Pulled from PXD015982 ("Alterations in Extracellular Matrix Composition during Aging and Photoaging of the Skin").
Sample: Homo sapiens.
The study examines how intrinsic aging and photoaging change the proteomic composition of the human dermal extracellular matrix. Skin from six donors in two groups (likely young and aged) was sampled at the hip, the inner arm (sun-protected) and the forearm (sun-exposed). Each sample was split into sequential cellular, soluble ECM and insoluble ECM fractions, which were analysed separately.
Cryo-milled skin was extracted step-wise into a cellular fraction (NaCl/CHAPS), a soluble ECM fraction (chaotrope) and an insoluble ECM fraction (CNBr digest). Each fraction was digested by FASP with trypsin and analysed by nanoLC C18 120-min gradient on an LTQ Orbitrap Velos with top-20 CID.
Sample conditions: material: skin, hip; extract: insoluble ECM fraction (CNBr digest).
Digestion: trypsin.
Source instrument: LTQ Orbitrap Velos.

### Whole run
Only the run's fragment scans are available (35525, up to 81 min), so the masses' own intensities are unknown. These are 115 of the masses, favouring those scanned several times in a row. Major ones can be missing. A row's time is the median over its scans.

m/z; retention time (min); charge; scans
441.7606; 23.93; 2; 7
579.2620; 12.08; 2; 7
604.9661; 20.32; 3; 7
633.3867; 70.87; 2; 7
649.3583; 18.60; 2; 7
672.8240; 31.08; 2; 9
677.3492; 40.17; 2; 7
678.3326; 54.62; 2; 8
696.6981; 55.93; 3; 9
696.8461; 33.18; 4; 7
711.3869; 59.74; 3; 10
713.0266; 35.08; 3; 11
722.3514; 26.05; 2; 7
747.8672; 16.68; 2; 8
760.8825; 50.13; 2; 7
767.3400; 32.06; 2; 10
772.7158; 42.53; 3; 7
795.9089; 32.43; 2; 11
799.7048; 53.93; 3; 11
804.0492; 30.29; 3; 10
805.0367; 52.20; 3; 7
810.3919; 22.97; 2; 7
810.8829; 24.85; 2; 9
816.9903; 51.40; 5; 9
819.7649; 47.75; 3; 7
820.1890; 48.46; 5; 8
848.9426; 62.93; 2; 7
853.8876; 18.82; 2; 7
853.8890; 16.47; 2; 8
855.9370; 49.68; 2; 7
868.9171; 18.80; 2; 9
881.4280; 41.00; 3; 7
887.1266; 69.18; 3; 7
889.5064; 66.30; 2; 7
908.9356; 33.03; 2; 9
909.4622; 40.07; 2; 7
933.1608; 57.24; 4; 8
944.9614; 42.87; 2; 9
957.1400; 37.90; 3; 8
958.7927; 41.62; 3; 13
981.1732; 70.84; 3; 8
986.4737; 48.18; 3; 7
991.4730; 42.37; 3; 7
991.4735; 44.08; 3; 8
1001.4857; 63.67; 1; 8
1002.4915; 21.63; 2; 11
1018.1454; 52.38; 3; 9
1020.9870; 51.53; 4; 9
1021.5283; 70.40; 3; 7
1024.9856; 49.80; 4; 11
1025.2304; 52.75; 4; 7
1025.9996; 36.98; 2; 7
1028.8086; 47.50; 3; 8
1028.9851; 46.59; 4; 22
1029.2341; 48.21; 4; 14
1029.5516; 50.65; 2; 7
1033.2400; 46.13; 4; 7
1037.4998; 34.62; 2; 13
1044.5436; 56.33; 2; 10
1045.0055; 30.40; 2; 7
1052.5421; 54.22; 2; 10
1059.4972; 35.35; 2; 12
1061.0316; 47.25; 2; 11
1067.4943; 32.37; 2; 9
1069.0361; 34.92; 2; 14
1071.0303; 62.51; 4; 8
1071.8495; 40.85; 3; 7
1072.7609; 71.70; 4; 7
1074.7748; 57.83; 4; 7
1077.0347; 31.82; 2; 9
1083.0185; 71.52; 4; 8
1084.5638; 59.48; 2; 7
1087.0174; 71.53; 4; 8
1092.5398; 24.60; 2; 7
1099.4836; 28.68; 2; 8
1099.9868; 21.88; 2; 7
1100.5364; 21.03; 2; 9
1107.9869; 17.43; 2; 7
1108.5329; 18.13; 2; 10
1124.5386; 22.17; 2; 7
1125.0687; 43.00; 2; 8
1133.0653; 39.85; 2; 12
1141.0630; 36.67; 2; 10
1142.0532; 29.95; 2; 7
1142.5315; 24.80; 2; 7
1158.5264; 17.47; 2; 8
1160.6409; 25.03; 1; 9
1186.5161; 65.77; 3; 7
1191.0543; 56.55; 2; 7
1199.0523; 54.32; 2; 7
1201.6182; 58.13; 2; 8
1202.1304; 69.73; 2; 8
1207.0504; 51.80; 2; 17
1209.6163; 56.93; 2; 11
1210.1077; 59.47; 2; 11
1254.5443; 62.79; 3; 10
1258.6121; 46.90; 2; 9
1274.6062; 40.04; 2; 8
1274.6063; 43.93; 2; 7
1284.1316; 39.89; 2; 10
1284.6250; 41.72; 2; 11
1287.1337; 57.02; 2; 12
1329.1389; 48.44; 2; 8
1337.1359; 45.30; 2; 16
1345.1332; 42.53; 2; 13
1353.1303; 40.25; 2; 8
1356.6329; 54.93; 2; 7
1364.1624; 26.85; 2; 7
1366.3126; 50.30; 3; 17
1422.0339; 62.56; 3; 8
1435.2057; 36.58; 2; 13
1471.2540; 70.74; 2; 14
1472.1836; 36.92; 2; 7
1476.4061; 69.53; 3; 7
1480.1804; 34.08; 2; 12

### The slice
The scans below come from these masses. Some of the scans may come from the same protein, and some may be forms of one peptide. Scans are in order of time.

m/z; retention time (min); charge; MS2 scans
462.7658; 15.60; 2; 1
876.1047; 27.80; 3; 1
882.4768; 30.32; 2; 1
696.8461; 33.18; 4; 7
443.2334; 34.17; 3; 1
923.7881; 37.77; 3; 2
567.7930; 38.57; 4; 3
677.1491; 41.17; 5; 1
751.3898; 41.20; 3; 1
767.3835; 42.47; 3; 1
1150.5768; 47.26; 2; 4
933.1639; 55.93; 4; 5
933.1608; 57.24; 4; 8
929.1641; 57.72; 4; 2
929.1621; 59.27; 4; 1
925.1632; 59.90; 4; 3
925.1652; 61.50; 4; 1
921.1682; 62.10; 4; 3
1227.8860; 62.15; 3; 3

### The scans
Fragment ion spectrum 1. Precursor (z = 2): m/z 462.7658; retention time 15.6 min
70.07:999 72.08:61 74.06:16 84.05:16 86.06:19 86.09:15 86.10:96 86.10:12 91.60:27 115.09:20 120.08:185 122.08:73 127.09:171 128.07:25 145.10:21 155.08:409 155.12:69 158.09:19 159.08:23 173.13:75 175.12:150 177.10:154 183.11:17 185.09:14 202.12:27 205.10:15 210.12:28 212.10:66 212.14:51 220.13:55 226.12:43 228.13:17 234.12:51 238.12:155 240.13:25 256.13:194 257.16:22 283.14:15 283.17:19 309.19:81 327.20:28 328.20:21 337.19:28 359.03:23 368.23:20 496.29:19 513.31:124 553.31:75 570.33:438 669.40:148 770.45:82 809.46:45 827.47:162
Best hit: PGTVGPAGIR
Estimated confidence: confident, 99%
Assigned peaks:
70.07 imm. P
570.33 y_6
155.08 b_2
256.13 b_3
127.09 a_2
827.47 y_9
238.12 b_3-18
175.12 y_1
669.40 y_7
513.31 y_5
86.10 imm. L/I
770.45 y_8
553.31 y_6-17
72.08 imm. V
809.46 y_9-18
226.12 int. GPA
337.19 b_4-18
159.08 int. GT
257.16 y_5(2+)
328.20 y_3-17
496.29 y_5-17
158.09 y_1-17
228.13 a_3
74.06 imm. T
283.14 int. GPAG

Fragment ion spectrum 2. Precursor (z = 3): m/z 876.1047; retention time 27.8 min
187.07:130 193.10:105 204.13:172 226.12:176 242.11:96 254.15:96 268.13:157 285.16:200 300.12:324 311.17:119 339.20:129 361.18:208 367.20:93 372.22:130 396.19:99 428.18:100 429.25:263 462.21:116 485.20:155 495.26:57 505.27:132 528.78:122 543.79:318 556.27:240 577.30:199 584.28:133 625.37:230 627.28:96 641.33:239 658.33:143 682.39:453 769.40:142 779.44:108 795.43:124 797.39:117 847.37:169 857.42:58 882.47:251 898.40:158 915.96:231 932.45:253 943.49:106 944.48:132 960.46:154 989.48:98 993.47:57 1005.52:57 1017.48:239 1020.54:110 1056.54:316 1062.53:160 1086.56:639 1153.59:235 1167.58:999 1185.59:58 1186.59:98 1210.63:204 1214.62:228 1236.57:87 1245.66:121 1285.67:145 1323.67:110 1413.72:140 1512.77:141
Best hit: GERGYP[Oxidation]GNIGPVGAAGAP[Oxidation]GPHGPVGPAGK
Estimated confidence: tentative, 60%
Alternatives: GERGYP[Oxidation]GNIGPVGAAGAPGP[Oxidation]HGPVGPAGK, doubtful, 10%
Too few site-determining ions to place the modification firmly.
Assigned peaks (best match):
1167.58 b_26-18(2+)
1086.56 y_12
682.39 y_8
543.79 y_12(2+)
429.25 y_5
932.45 a_9
1017.48 b_10
625.37 y_7
1214.62 y_14
285.16 int. GNI
226.12 int. GPA
204.13 y_2
847.37 b_8
268.13 int. P[Oxidation]GP
960.46 b_9
1285.67 y_15
1512.77 y_18
1413.72 y_17
372.22 y_4
187.07 b_2
311.17 int. GPVG
462.21 int. P[Oxidation]GPHG
989.48 a_10
254.15 int. GPV
242.11 int. GAP[Oxidation]

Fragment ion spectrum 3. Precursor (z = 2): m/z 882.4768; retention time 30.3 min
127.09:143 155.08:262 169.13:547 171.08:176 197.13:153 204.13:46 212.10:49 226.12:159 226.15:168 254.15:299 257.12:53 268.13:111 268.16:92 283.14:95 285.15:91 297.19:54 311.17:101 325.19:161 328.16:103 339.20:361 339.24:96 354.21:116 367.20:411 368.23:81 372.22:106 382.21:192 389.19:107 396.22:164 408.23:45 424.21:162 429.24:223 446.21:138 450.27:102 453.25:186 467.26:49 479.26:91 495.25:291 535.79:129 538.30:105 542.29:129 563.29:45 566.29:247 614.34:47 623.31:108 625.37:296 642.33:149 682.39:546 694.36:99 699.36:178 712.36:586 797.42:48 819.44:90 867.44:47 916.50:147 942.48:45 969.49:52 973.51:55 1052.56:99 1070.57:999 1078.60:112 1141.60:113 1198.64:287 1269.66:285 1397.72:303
Best hit: IGPVGAAGAPGPHGPVGPAGK
Estimated confidence: confident, 99%
Assigned peaks:
1070.57 y_12
682.39 y_8
1397.72 y_17
254.15 int. GPV
625.37 y_7
1198.64 y_14
1269.66 y_15
429.24 y_5
453.25 int. PVGAAG
699.36 y_17(2+)
396.22 int. PVGAA
325.19 int. PVGA
226.12 int. GAP
916.50 y_10
446.21 int. PGPHG
535.79 y_12(2+)
354.21 y_4-18
389.19 int. PGPH
372.22 y_4
311.17 int. GPVG
283.14 int. GAPG
268.16 b_3
479.26 int. PVGPAG
819.44 y_9
973.51 y_11
257.12 int. GAAG
797.42 y_19(2+)
204.13 y_2

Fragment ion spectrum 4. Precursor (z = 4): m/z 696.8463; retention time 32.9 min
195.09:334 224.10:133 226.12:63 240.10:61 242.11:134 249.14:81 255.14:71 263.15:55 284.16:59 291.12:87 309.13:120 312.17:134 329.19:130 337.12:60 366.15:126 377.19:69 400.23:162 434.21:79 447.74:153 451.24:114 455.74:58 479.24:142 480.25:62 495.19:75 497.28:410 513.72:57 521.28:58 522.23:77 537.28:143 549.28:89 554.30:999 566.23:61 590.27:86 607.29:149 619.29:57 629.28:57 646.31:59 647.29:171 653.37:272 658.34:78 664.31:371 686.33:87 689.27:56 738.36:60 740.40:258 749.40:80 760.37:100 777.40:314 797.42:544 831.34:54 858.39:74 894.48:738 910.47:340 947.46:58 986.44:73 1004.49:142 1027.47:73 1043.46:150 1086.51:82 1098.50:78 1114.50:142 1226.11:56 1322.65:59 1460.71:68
Best hit: GHNGLQGLP[Oxidation]GIAGHHGDQGAPGSVGPAGPR
Estimated confidence: leaning, 70%
Assigned peaks:
554.30 y_6
894.48 y_10
797.42 y_9
497.28 y_5
664.31 b_7
195.09 b_2
777.40 b_8
653.37 y_7
740.40 y_8
647.29 b_7-17
400.23 y_4
447.74 y_10(2+)
607.29 b_6
537.28 y_6-17
1004.49 y_22(2+)
479.24 b_5
312.17 y_3-17
242.11 int. PGS
224.10 int. PGS-18
329.19 y_3
366.15 b_4
309.13 b_3
451.24 a_5
760.37 b_16(2+)
549.28 int. P[Oxidation]GIAGH
291.12 b_3-18
590.27 b_6-17
249.14 y_5(2+)
749.40 a_8
255.14 y_2-17
226.12 int. GAP
480.25 y_5-17
646.31 b_7-18
1322.65 y_15
284.16 int. GLP[Oxidation]
947.46 b_10

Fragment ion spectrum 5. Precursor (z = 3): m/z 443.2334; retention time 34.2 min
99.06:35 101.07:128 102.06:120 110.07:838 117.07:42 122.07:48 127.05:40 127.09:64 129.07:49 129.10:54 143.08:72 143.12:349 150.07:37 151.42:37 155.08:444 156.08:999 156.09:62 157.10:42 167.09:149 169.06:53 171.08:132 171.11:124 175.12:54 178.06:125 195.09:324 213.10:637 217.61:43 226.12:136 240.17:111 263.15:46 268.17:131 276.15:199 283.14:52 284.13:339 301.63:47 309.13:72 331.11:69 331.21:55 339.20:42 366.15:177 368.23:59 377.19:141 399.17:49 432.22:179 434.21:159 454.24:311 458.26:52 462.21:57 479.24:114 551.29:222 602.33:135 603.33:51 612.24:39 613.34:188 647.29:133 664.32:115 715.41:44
Best hit: GHNGLQGLPGIAGH
Estimated confidence: confident, 99%
Assigned peaks:
156.08 y_1
110.07 imm. H
213.10 y_2
155.08 int. PG
143.12 int. GL-28
284.13 y_3
195.09 b_2
454.24 y_5
551.29 y_6
276.15 y_6(2+)
366.15 b_4
167.09 a_2
647.29 b_7-17
268.17 int. GLP
101.07 imm. Q
171.11 int. GL
664.32 b_7
479.24 b_5
309.13 b_3
127.09 int. PG-28
462.21 b_5-17
129.07 int. AG
339.20 int. PGIA

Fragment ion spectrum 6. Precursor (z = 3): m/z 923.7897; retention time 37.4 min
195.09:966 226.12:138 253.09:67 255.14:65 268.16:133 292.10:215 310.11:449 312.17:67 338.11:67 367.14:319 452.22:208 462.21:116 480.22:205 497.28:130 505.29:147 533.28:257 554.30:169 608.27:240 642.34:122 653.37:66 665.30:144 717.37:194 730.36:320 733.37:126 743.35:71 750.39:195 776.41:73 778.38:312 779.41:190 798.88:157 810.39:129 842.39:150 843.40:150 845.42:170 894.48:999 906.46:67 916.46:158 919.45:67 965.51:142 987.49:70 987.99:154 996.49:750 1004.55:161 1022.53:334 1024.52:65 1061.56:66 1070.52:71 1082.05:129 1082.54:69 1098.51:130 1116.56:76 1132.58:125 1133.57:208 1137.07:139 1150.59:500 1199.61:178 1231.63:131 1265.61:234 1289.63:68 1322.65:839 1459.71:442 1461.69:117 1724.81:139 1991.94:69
Best hit: GHN[Deamidated]GLQGLPGIAGHHGDQGAPGSVGPAGPR
Estimated confidence: confident, 99%
Assigned peaks:
894.48 y_10
195.09 b_2
1322.65 y_15
996.49 y_22(2+)
1150.59 y_13
310.11 b_3
1459.71 y_16
1022.53 y_12
730.36 y_16(2+)
367.14 b_4
778.38 b_8
533.28 int. PGIAGH
608.27 b_6
1265.61 y_14
292.10 b_3-18
1133.57 y_13-17
452.22 a_5
480.22 b_5
750.39 a_8
779.41 y_9-18
554.30 y_6
798.88 y_17(2+)
987.99 y_22-17(2+)
665.30 b_7
965.51 y_11
1137.07 y_25-17(2+)
1724.81 y_19
226.12 int. GAP
268.16 int. GLP
497.28 y_5
810.39 b_17(2+)
1132.58 y_13-18
462.21 b_5-18
1116.56 b_12
987.49 y_22-18(2+)
1991.94 y_22
1289.63 b_29-17(2+)
312.17 y_3-17
253.09 int. HN[Deamidated]
919.45 y_20(2+)
653.37 y_7
255.14 y_2-17

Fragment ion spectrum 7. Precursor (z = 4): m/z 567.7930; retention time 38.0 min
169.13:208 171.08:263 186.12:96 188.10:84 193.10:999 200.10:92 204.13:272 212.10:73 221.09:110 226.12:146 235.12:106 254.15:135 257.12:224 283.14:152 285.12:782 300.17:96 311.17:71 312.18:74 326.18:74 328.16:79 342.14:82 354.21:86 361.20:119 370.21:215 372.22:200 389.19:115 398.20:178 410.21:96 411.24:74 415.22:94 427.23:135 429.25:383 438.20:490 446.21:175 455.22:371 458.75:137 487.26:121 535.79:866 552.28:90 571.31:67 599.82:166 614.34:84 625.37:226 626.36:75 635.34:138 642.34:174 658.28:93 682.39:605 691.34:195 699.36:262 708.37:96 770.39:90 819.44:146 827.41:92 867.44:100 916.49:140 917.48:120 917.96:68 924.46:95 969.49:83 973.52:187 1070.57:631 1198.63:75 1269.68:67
Compared with scan 3, this peptide measures about 504.20 Da heavier. The peaks in common include scan 3's y_9, y_10, y_11, y_12, y_12(2+), y_14, y_15 and y_17(2+).
Best hit: GYP[Oxidation]GNIGPVGAAGAPGPHGPVGPAGK
Estimated confidence: leaning, 65%
Assigned peaks:
193.10 a_2
535.79 y_12(2+)
285.12 int. P[Oxidation]GN
1070.57 y_12
682.39 y_8
429.25 y_5
455.22 int. P[Oxidation]GNIG
204.13 y_2
171.08 int. P[Oxidation]G
699.36 y_17(2+)
625.37 y_7
257.12 int. GAAG
372.22 y_4
973.52 y_11
398.20 int. P[Oxidation]GNI
446.21 int. PGPHG
599.82 y_14(2+)
283.14 int. GAPG
226.12 int. GAP
819.44 y_9
916.49 y_10
635.34 y_15(2+)
458.75 y_10(2+)
254.15 int. GPV
487.26 y_11(2+)
389.19 int. PGPH
221.09 b_2
235.12 int. PH
186.12 y_2-18
658.28 b_7-17
200.10 int. GAA
552.28 int. P[Oxidation]GNIGP
354.21 y_4-18
1198.63 y_14
311.17 int. GPVG
571.31 y_13(2+)
1269.68 y_15

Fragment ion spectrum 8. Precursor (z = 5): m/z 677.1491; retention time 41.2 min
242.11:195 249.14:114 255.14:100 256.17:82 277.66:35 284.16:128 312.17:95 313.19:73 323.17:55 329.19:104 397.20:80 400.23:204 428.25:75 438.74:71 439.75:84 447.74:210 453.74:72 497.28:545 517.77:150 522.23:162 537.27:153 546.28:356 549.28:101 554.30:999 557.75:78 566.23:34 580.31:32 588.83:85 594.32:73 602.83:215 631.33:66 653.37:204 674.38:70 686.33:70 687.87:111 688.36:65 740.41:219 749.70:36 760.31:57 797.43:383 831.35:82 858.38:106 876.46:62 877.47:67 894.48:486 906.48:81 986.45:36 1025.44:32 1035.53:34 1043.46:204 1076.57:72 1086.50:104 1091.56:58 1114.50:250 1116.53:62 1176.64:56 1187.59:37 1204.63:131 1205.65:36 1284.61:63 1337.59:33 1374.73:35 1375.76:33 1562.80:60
Best hit: unknown

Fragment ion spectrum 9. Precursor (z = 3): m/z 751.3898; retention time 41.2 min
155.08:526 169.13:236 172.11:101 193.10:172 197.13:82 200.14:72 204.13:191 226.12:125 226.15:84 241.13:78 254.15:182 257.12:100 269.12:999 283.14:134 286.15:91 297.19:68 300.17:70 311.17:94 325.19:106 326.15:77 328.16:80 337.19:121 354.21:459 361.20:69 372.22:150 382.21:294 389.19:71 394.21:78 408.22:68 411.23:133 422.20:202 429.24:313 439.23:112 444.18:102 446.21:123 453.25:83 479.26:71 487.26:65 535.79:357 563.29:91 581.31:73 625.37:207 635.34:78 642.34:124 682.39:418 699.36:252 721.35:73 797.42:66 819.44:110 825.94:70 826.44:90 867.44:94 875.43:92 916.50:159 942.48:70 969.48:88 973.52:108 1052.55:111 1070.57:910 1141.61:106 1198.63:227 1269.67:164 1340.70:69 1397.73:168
Relative to scan 3, this peptide measures about 488.21 Da heavier. Recurring here: that scan's y_11, y_12, y_12(2+), y_14, y_15, y_17, y_17(2+) and y_19(2+).
Best hit: GYPGNIGPVGAAGAPGPHGPVGPAGK
Estimated confidence: confident, 99%
Assigned peaks:
269.12 int. PGN
1070.57 y_12
155.08 int. PG
354.21 y_4-18
682.39 y_8
535.79 y_12(2+)
429.24 y_5
382.21 int. PGNI
699.36 y_17(2+)
169.13 int. PV-28
1198.63 y_14
625.37 y_7
204.13 y_2
254.15 int. GPV
193.10 a_2
1397.73 y_17
1269.67 y_15
916.50 y_10
372.22 y_4
283.14 int. GAPG
226.12 int. GAP
446.21 int. PGPHG
439.23 int. PGNIG
819.44 y_9
973.52 y_11
325.19 int. PVGA
1141.61 y_13
257.12 int. GAAG
311.17 int. GPVG
826.44 y_20(2+) M+1
453.25 int. PVGAAG
197.13 int. PV
635.34 y_15(2+)
479.26 int. PVGPAG
389.19 int. PGPH
825.94 y_20(2+)
1340.70 y_16
797.42 y_19(2+)
487.26 y_11(2+)

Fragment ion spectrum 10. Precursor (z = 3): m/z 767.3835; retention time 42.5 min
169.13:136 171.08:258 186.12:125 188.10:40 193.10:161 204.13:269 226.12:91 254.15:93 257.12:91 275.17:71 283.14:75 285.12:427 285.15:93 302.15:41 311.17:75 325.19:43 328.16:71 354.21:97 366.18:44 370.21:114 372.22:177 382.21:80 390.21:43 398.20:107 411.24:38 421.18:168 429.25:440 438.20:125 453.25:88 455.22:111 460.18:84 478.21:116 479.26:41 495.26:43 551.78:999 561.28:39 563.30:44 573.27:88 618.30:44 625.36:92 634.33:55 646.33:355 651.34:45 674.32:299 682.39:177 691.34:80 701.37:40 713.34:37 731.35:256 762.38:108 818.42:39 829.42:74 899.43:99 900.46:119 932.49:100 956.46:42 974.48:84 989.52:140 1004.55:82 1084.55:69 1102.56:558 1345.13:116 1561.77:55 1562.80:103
Best hit: GYP[Oxidation]GNIGPVGAAGAP[Oxidation]GP[Oxidation]HGPVGPAGK
Estimated confidence: doubtful, 30%
Assigned peaks:
551.78 y_12(2+)
1102.56 y_12
429.25 y_5
285.12 int. P[Oxidation]GN
204.13 y_2
682.39 y_8
372.22 y_4
421.18 int. P[Oxidation]GP[Oxidation]H
193.10 a_2
989.52 y_11
186.12 y_2-18
478.21 int. P[Oxidation]GP[Oxidation]HG
455.22 int. P[Oxidation]GNIG
398.20 int. P[Oxidation]GNI
932.49 y_10
354.21 y_4-18
285.15 int. GNI
254.15 int. GPV
625.36 y_7
226.12 int. GPA
257.12 int. GAAG
453.25 int. PVGAAG
382.21 int. NIGP
283.14 int. GPAG
311.17 int. GPVG
275.17 y_3
495.26 y_11(2+)
325.19 int. PVGA
956.46 b_22-17(2+)
479.26 int. PVGPAG
561.28 int. P[Oxidation]HGPVG

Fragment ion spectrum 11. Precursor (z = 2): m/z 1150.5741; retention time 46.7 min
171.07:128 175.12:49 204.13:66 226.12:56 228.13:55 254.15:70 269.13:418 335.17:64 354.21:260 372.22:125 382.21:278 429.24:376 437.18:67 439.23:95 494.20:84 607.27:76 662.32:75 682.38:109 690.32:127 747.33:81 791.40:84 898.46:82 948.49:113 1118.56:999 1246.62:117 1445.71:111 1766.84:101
Best hit: GYPGNIGPVGAAGAP[Oxidation]GP[Oxidation]HGP[Oxidation]VGPAGK
Estimated confidence: doubtful, 20%
Alternatives: GYPGNIGPVGAAGAP[Oxidation]GP[Oxidation]H[Oxidation]GPVGPAGK, doubtful, 15%
Too few site-determining ions to place the modification firmly.
Assigned peaks (best match):
1118.56 y_12
269.13 int. PGN
429.24 y_5
382.21 int. PGNI
354.21 y_4-18
171.07 int. P[Oxidation]G
372.22 y_4
1246.62 y_14
948.49 y_10
1445.71 y_17
439.23 int. PGNIG
254.15 int. GPV
204.13 y_2
226.12 int. GPA
228.13 int. NI

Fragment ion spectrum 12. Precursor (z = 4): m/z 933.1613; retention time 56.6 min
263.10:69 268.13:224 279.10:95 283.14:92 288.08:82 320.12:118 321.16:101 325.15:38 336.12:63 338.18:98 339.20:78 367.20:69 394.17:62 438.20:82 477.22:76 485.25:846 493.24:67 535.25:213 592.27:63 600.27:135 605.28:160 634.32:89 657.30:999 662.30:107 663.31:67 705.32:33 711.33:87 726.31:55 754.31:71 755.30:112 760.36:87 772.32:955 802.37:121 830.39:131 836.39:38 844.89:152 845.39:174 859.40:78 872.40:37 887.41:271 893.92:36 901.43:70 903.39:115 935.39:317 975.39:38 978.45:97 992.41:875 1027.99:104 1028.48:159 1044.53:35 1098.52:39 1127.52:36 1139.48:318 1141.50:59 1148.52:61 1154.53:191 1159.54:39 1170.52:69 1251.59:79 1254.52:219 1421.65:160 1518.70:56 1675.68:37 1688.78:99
Best hit: GPQGHQGPAGPP[Oxidation]GPP[Oxidation]GPP[Oxidation]GP[Oxidation]PGVSGGGYDFGYDGDFYR
Estimated confidence: doubtful, 35%
Alternatives: GPQGHQGPAGP[Oxidation]PGPP[Oxidation]GPP[Oxidation]GPP[Oxidation]GVSGGGYDFGYDGDFYR, doubtful, 35%
Too few site-determining ions to place the modification firmly.
Assigned peaks (best match):
657.30 y_5
772.32 y_6
992.41 y_8
485.25 y_3
1139.48 y_9
935.39 y_7
887.41 b_10
268.13 int. GPP[Oxidation]
1254.52 y_10
535.25 int. PP[Oxidation]GPP[Oxidation]G
1154.53 b_13
845.39 b_19(2+) M+1
605.28 b_6
1421.65 b_16
844.89 b_19(2+)
600.27 y_4
830.39 b_9
320.12 int. DFG
755.30 y_6-17
662.30 b_7
1027.99 b_23(2+)
321.16 y_2-17
1688.78 b_19
338.18 y_2
978.45 b_22(2+)
279.10 int. YD
283.14 b_3
711.33 b_16(2+)
288.08 int. DGD
438.20 int. P[Oxidation]GPP[Oxidation]G
1251.59 b_14
477.22 b_5
754.31 y_6-18
367.20 int. P[Oxidation]PGV
263.10 int. DF
493.24 int. PAGPP[Oxidation]G
336.12 int. GYD
1148.52 b_27-17(2+)
1518.70 b_17
325.15 int. GPP[Oxidation]G
836.39 b_19-17(2+)
975.39 y_8-17
1675.68 y_15

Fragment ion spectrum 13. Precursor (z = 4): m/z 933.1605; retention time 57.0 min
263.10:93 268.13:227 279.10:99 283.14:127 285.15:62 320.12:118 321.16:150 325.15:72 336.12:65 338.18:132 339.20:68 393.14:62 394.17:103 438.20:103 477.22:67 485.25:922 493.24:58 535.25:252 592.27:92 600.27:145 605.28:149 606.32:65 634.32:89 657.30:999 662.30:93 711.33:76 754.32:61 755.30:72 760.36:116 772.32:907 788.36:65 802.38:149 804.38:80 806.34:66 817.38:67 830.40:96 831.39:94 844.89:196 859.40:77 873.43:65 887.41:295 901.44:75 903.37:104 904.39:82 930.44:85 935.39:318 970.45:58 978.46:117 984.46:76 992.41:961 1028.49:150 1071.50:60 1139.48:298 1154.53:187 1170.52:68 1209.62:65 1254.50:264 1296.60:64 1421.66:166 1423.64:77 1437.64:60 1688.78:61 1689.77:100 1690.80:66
Best hit: GPQGHQGPAGPP[Oxidation]GPP[Oxidation]GPP[Oxidation]GPP[Oxidation]GVSGGGYDFGYDGDFYR
Estimated confidence: leaning, 70%
Assigned peaks:
657.30 y_5
992.41 y_8
485.25 y_3
772.32 y_6
935.39 y_7
1139.48 y_9
887.41 b_10
1254.50 y_10
535.25 int. PP[Oxidation]GPP[Oxidation]G
268.13 int. GPP[Oxidation]
844.89 b_19(2+)
1154.53 b_13
1421.66 b_16
321.16 y_2-17
605.28 b_6
600.27 y_4
338.18 y_2
283.14 b_3
320.12 int. DFG
978.46 b_22(2+)
438.20 int. P[Oxidation]GPP[Oxidation]G
1689.77 b_19 M+1
279.10 int. YD
263.10 int. DF
662.30 b_7
711.33 b_16(2+)
984.46 b_11
325.15 int. GPP[Oxidation]G
755.30 y_6-17
477.22 b_5
336.12 int. GYD
393.14 int. GGYD
1688.78 b_19
754.32 y_6-18
1071.50 b_24(2+)
493.24 int. PAGPP[Oxidation]G

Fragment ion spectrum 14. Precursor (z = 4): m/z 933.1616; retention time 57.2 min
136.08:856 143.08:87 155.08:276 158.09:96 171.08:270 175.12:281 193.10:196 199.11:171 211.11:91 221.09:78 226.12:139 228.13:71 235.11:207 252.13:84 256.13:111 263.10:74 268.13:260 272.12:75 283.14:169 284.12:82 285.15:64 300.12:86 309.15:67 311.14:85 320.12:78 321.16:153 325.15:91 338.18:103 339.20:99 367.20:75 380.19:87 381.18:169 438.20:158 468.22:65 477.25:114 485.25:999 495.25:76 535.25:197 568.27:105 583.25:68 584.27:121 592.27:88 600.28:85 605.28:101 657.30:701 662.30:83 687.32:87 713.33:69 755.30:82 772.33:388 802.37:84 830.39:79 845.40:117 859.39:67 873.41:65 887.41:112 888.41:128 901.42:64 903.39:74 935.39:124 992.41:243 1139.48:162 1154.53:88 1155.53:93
Best hit: GPQGHQGPAGPP[Oxidation]GP[Oxidation]PGP[Oxidation]P[Oxidation]GPPGVSGGGYDFGYDGDFYR
Estimated confidence: doubtful, 5%
Alternatives: GPQGHQGPAGP[Oxidation]PGPP[Oxidation]GP[Oxidation]P[Oxidation]GPPGVSGGGYDFGYDGDFYR, doubtful, 5%; GPQGHQGPAGP[Oxidation]PGP[Oxidation]P[Oxidation]GPP[Oxidation]GPPGVSGGGYDFGYDGDFYR, doubtful, 5%; GPQGHQGPAGP[Oxidation]PGP[Oxidation]PGPP[Oxidation]GPP[Oxidation]GVSGGGYDFGYDGDFYR, doubtful, 5%
Too few site-determining ions to place the modification firmly.
Assigned peaks (best match):
485.25 y_3
136.08 imm. Y
657.30 y_5
772.33 y_6
175.12 y_1
155.08 b_2
171.08 int. P[Oxidation]G
268.13 int. GPP[Oxidation]
992.41 y_8
235.11 int. DF-28
535.25 int. PP[Oxidation]GP[Oxidation]PG
193.10 int. GY-28
283.14 b_3
381.18 int. PP[Oxidation]GP[Oxidation]
1139.48 y_9
438.20 int. P[Oxidation]GP[Oxidation]PG
321.16 y_2-17
226.12 int. PQ
935.39 y_7
887.41 b_10
338.18 y_2
605.28 b_6
158.09 y_1-17
1155.53 b_13 M+1
325.15 int. GPP[Oxidation]G
211.11 int. PP[Oxidation]
1154.53 b_13
143.08 int. P[Oxidation]G-28
600.28 y_4
252.13 int. GPP
662.30 b_7
284.12 int. P[Oxidation]GP[Oxidation]
755.30 y_6-17
830.39 b_9
320.12 int. DFG
221.09 int. GY
495.25 int. PPGVSG
263.10 int. DF
583.25 y_4-17
309.15 int. GPPG
468.22 y_3-17
901.42 b_20(2+)

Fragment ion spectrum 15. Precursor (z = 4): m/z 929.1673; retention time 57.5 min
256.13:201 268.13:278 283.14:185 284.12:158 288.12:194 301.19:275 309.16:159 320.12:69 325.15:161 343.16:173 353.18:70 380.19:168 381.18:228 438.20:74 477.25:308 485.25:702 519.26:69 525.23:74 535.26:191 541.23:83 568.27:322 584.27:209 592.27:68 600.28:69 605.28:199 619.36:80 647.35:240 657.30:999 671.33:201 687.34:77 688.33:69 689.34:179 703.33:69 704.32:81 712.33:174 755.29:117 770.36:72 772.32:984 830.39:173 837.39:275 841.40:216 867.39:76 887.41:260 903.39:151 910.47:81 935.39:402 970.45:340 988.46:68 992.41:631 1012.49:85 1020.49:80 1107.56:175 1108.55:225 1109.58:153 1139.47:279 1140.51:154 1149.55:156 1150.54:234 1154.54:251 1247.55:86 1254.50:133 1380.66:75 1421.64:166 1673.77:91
Best hit: not identified

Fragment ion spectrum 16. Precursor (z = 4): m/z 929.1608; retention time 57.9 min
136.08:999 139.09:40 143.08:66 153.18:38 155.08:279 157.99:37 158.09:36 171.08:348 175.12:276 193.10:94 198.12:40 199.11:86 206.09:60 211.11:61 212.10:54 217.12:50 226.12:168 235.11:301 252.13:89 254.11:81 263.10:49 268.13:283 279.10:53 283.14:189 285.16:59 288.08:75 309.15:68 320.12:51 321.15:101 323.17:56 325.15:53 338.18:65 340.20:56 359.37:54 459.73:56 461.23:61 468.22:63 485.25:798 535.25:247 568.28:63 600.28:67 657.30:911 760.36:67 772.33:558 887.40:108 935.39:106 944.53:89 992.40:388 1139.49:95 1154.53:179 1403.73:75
Best hit: GPQGHQGPAGPP[Oxidation]GP[Oxidation]P[Oxidation]GPPGPPGVSGGGYDFGYDGDFYR
Estimated confidence: doubtful, 10%
Alternatives: GPQGHQGPAGP[Oxidation]PGPP[Oxidation]GPP[Oxidation]GPPGVSGGGYDFGYDGDFYR, doubtful, 10%; GPQGHQGPAGP[Oxidation]PGPP[Oxidation]GPPGPP[Oxidation]GVSGGGYDFGYDGDFYR, doubtful, 10%
Too few site-determining ions to place the modification firmly.
Assigned peaks (best match):
136.08 imm. Y
657.30 y_5
485.25 y_3
772.33 y_6
992.40 y_8
171.08 int. P[Oxidation]G
235.11 int. DF-28
268.13 int. GPP[Oxidation]
155.08 b_2
175.12 y_1
535.25 int. P[Oxidation]P[Oxidation]GPPG
283.14 b_3
1154.53 b_13
226.12 int. PQ
887.40 b_10
935.39 y_7
321.15 y_2-17
1139.49 y_9
252.13 int. GPP
288.08 int. DGD
309.15 int. GPPG
600.28 y_4
143.08 int. P[Oxidation]G-28
338.18 y_2
468.22 y_3-17
211.11 int. PP[Oxidation]
323.17 int. PAGP
279.10 int. YD
325.15 int. GPP[Oxidation]G
320.12 int. DFG
263.10 int. DF
198.12 int. PQ-28
158.09 y_1-17

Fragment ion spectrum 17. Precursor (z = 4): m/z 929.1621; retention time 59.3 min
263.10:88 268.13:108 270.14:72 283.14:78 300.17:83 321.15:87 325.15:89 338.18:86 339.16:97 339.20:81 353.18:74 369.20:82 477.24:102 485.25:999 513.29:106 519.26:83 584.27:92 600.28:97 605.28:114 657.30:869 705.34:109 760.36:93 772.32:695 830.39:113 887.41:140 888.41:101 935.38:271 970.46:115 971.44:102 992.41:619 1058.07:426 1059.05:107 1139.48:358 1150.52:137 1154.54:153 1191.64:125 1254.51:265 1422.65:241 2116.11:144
Best hit: GPQGHQGPAGPP[Oxidation]GP[Oxidation]P[Oxidation]GPPGPPGVSGGGYDFGYDGDFYR
Estimated confidence: doubtful, 10%
Alternatives: GPQGHQGPAGP[Oxidation]PGPP[Oxidation]GPP[Oxidation]GPPGVSGGGYDFGYDGDFYR, doubtful, 10%; GPQGHQGPAGP[Oxidation]PGPP[Oxidation]GPPGPP[Oxidation]GVSGGGYDFGYDGDFYR, doubtful, 10%
Too few site-determining ions to place the modification firmly.
Assigned peaks (best match):
485.25 y_3
657.30 y_5
772.32 y_6
992.41 y_8
1139.48 y_9
935.38 y_7
1254.51 y_10
1154.54 b_13
887.41 b_10
970.46 b_22(2+)
605.28 b_6
830.39 b_9
268.13 int. GPP[Oxidation]
600.28 y_4
339.16 int. AGPP[Oxidation]
325.15 int. GPP[Oxidation]G
263.10 int. DF
321.15 y_2-17
338.18 y_2
283.14 b_3

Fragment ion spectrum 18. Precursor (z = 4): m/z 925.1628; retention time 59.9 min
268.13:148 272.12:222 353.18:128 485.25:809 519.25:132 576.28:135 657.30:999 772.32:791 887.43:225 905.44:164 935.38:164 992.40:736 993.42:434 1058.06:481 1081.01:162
Best hit: unassigned

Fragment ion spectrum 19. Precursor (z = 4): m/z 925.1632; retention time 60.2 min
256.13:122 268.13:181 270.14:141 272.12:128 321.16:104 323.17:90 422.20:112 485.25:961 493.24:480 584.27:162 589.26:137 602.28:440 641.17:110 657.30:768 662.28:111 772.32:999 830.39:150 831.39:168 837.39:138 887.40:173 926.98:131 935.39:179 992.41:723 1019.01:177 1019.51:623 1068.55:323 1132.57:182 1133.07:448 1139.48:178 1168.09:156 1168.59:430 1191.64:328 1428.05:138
Best hit: unknown

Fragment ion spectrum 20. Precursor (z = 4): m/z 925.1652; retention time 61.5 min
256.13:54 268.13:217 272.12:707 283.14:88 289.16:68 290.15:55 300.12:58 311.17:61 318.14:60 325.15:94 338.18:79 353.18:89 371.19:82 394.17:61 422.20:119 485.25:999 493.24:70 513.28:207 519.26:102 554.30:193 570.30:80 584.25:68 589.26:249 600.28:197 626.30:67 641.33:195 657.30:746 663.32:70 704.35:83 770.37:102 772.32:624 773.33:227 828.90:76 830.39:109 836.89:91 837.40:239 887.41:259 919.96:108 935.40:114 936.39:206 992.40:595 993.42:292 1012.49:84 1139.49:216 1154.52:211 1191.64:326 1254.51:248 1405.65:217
Best hit: GPQGHQGPAGPP[Oxidation]GPPGPP[Oxidation]GPPGVSGGGYDFGYDGDFYR
Estimated confidence: doubtful, 20%
Alternatives: GPQGHQGPAGPP[Oxidation]GPPGPPGPP[Oxidation]GVSGGGYDFGYDGDFYR, doubtful, 10%
Too few site-determining ions to place the modification firmly.
Assigned peaks (best match):
485.25 y_3
657.30 y_5
772.32 y_6
992.40 y_8
887.41 b_10
1254.51 y_10
268.13 int. GPP[Oxidation]
1405.65 b_16
1139.49 y_9
1154.52 b_13
600.28 y_4
422.20 int. P[Oxidation]GPPG
935.40 y_7
830.39 b_9
519.26 int. PP[Oxidation]GPPG
325.15 int. GPP[Oxidation]G
836.89 b_19(2+)
283.14 b_3
338.18 y_2
493.24 int. PAGPP[Oxidation]G
626.30 b_14(2+)

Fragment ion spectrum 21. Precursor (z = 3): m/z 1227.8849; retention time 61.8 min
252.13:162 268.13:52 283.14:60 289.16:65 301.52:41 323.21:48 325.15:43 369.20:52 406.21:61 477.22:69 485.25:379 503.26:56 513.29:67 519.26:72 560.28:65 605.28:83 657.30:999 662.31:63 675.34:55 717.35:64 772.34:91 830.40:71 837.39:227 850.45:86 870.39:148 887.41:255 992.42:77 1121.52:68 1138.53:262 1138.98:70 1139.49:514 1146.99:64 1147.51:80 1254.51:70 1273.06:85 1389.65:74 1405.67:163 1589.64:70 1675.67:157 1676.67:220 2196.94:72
Best hit: GPQGHQGPAGPPGPP[Oxidation]GPPGPPGVSGGGYDFGYDGDFYR
Estimated confidence: doubtful, 30%
Assigned peaks:
657.30 y_5
1139.49 y_9
485.25 y_3
1138.53 b_13
887.41 b_10
1676.67 y_15 M+1
1405.67 b_16
252.13 int. GPP
1675.67 y_15
870.39 b_10-17
772.34 y_6
605.28 b_6
992.42 y_8
519.26 int. PPGPP[Oxidation]G
830.40 b_9
1254.51 y_10
1138.98 y_22(2+)
477.22 b_5
1121.52 b_13-17
662.31 b_7
406.21 int. PGPPG
283.14 b_3
268.13 int. GPP[Oxidation]
325.15 int. GPP[Oxidation]G

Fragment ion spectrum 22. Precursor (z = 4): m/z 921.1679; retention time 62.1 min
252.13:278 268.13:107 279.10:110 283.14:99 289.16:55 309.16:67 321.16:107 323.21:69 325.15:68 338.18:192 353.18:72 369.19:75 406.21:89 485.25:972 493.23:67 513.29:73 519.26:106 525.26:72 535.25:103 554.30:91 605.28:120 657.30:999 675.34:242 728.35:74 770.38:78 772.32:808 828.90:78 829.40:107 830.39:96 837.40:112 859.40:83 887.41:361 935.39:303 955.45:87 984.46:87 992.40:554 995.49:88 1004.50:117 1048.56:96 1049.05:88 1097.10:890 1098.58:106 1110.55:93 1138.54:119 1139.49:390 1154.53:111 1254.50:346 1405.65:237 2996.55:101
Best hit: GPQGHQGPAGPP[Oxidation]GPPGPPGPPGVSGGGYDFGYDGDFYR
Estimated confidence: doubtful, 25%
Alternatives: GPQGHQGPAGPPGPP[Oxidation]GPPGPPGVSGGGYDFGYDGDFYR, doubtful, 10%
Too few site-determining ions to place the modification firmly.
Assigned peaks (best match):
657.30 y_5
485.25 y_3
772.32 y_6
992.40 y_8
1139.49 y_9
887.41 b_10
1254.50 y_10
935.39 y_7
252.13 int. GPP
1405.65 b_16
338.18 y_2
605.28 b_6
1154.53 b_13
279.10 int. YD
321.16 y_2-17
829.40 b_19(2+) M+1
268.13 int. GPP[Oxidation]
519.26 int. PP[Oxidation]GPPG
283.14 b_3
830.39 b_9
406.21 int. PGPPG
995.49 b_23-17(2+)
984.46 b_11
828.90 b_19(2+)
325.15 int. GPP[Oxidation]G
493.23 int. PAGPP[Oxidation]G
309.16 int. GPPG

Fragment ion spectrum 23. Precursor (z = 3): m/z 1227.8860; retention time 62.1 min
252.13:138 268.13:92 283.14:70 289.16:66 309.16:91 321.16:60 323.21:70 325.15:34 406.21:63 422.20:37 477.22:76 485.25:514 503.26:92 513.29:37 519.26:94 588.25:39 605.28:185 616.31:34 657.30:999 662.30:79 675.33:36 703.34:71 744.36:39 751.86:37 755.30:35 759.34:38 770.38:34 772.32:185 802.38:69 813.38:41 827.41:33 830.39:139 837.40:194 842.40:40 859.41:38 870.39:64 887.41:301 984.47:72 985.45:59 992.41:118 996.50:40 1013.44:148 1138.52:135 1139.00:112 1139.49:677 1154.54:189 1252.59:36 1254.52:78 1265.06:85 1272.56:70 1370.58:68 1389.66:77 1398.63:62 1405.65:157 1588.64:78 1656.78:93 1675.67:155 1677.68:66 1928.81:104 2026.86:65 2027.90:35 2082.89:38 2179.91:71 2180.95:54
Best hit: GPQGHQGPAGPPGPP[Oxidation]GPPGPPGVSGGGYDFGYDGDFYR
Estimated confidence: tentative, 45%
Alternatives: GPQGHQGPAGPP[Oxidation]GPPGPPGPPGVSGGGYDFGYDGDFYR, doubtful, 20%
Too few site-determining ions to place the modification firmly.
Assigned peaks (best match):
657.30 y_5
1139.49 y_9
485.25 y_3
887.41 b_10
772.32 y_6
605.28 b_6
1405.65 b_16
1675.67 y_15
1013.44 y_19(2+)
830.39 b_9
252.13 int. GPP
1138.52 b_13
992.41 y_8
1139.00 y_22(2+)
1928.81 y_18
519.26 int. PPGPP[Oxidation]G
1656.78 b_19
268.13 int. GPP[Oxidation]
503.26 int. PPGPPG
309.16 int. GPPG
662.30 b_7
1588.64 y_14
1254.52 y_10
477.22 b_5
984.47 b_11
703.34 b_16(2+)
2179.91 y_21
283.14 b_3
1272.56 y_25(2+)
870.39 b_10-17
406.21 int. PGPPG
321.16 y_2-17
813.38 b_9-17
588.25 b_6-17
2082.89 y_20
759.34 b_8
422.20 int. PGPP[Oxidation]G
751.86 b_17(2+)
755.30 y_6-17
325.15 int. GPP[Oxidation]G

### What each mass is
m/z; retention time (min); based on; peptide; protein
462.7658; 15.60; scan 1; PGTVGPAGIR; COL1A2
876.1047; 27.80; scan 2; GERGYP[Oxidation]GNIGPVGAAGAP[Oxidation]GPHGPVGPAGK (uncertain); COL1A2, if the peptide is right
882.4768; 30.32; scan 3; IGPVGAAGAPGPHGPVGPAGK; COL1A2
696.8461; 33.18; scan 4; GHNGLQGLP[Oxidation]GIAGHHGDQGAPGSVGPAGPR (uncertain); COL1A2, if the peptide is right
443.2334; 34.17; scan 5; GHNGLQGLPGIAGH; COL1A2
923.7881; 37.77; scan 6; GHN[Deamidated]GLQGLPGIAGHHGDQGAPGSVGPAGPR; COL1A2
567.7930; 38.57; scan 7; GYP[Oxidation]GNIGPVGAAGAPGPHGPVGPAGK (uncertain); COL1A2, if the peptide is right
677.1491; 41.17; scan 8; unknown; -
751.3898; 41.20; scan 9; GYPGNIGPVGAAGAPGPHGPVGPAGK; COL1A2
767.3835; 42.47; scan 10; GYP[Oxidation]GNIGPVGAAGAP[Oxidation]GP[Oxidation]HGPVGPAGK (only a guess); COL1A2, if the peptide is right
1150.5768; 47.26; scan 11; GYPGNIGPVGAAGAP[Oxidation]GP[Oxidation]HGP[Oxidation]VGPAGK (only a guess); COL1A2, if the peptide is right
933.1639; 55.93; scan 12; GPQGHQGPAGPP[Oxidation]GPP[Oxidation]GPP[Oxidation]GP[Oxidation]PGVSGGGYDFGYDGDFYR (only a guess); COL1A2, if the peptide is right
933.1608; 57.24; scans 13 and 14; GPQGHQGPAGPP[Oxidation]GPP[Oxidation]GPP[Oxidation]GPP[Oxidation]GVSGGGYDFGYDGDFYR (uncertain); COL1A2, if the peptide is right
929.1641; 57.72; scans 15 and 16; GPQGHQGPAGPP[Oxidation]GP[Oxidation]P[Oxidation]GPPGPPGVSGGGYDFGYDGDFYR (only a guess); COL1A2, if the peptide is right
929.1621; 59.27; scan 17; GPQGHQGPAGPP[Oxidation]GP[Oxidation]P[Oxidation]GPPGPPGVSGGGYDFGYDGDFYR (only a guess); COL1A2, if the peptide is right
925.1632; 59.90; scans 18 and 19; unknown; -
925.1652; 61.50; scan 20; GPQGHQGPAGPP[Oxidation]GPPGPP[Oxidation]GPPGVSGGGYDFGYDGDFYR (only a guess); COL1A2, if the peptide is right
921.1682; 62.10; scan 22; GPQGHQGPAGPP[Oxidation]GPPGPPGPPGVSGGGYDFGYDGDFYR (only a guess); COL1A2, if the peptide is right
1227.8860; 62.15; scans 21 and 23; GPQGHQGPAGPPGPP[Oxidation]GPPGPPGVSGGGYDFGYDGDFYR (only a guess); COL1A2, if the peptide is right

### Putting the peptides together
- Scans 1, 3, 5, 6 and 9: 5 peptides of Collagen alpha-2(I) chain (COL1A2, P08123). These scans cover residues 949-974, 1024-1053 and 1071-1080 of its 1366 residues. Scans 2, 4, 7, 10, 11, 12, 13, 14, 16, 17, 20, 21, 22 and 23 may belong here too.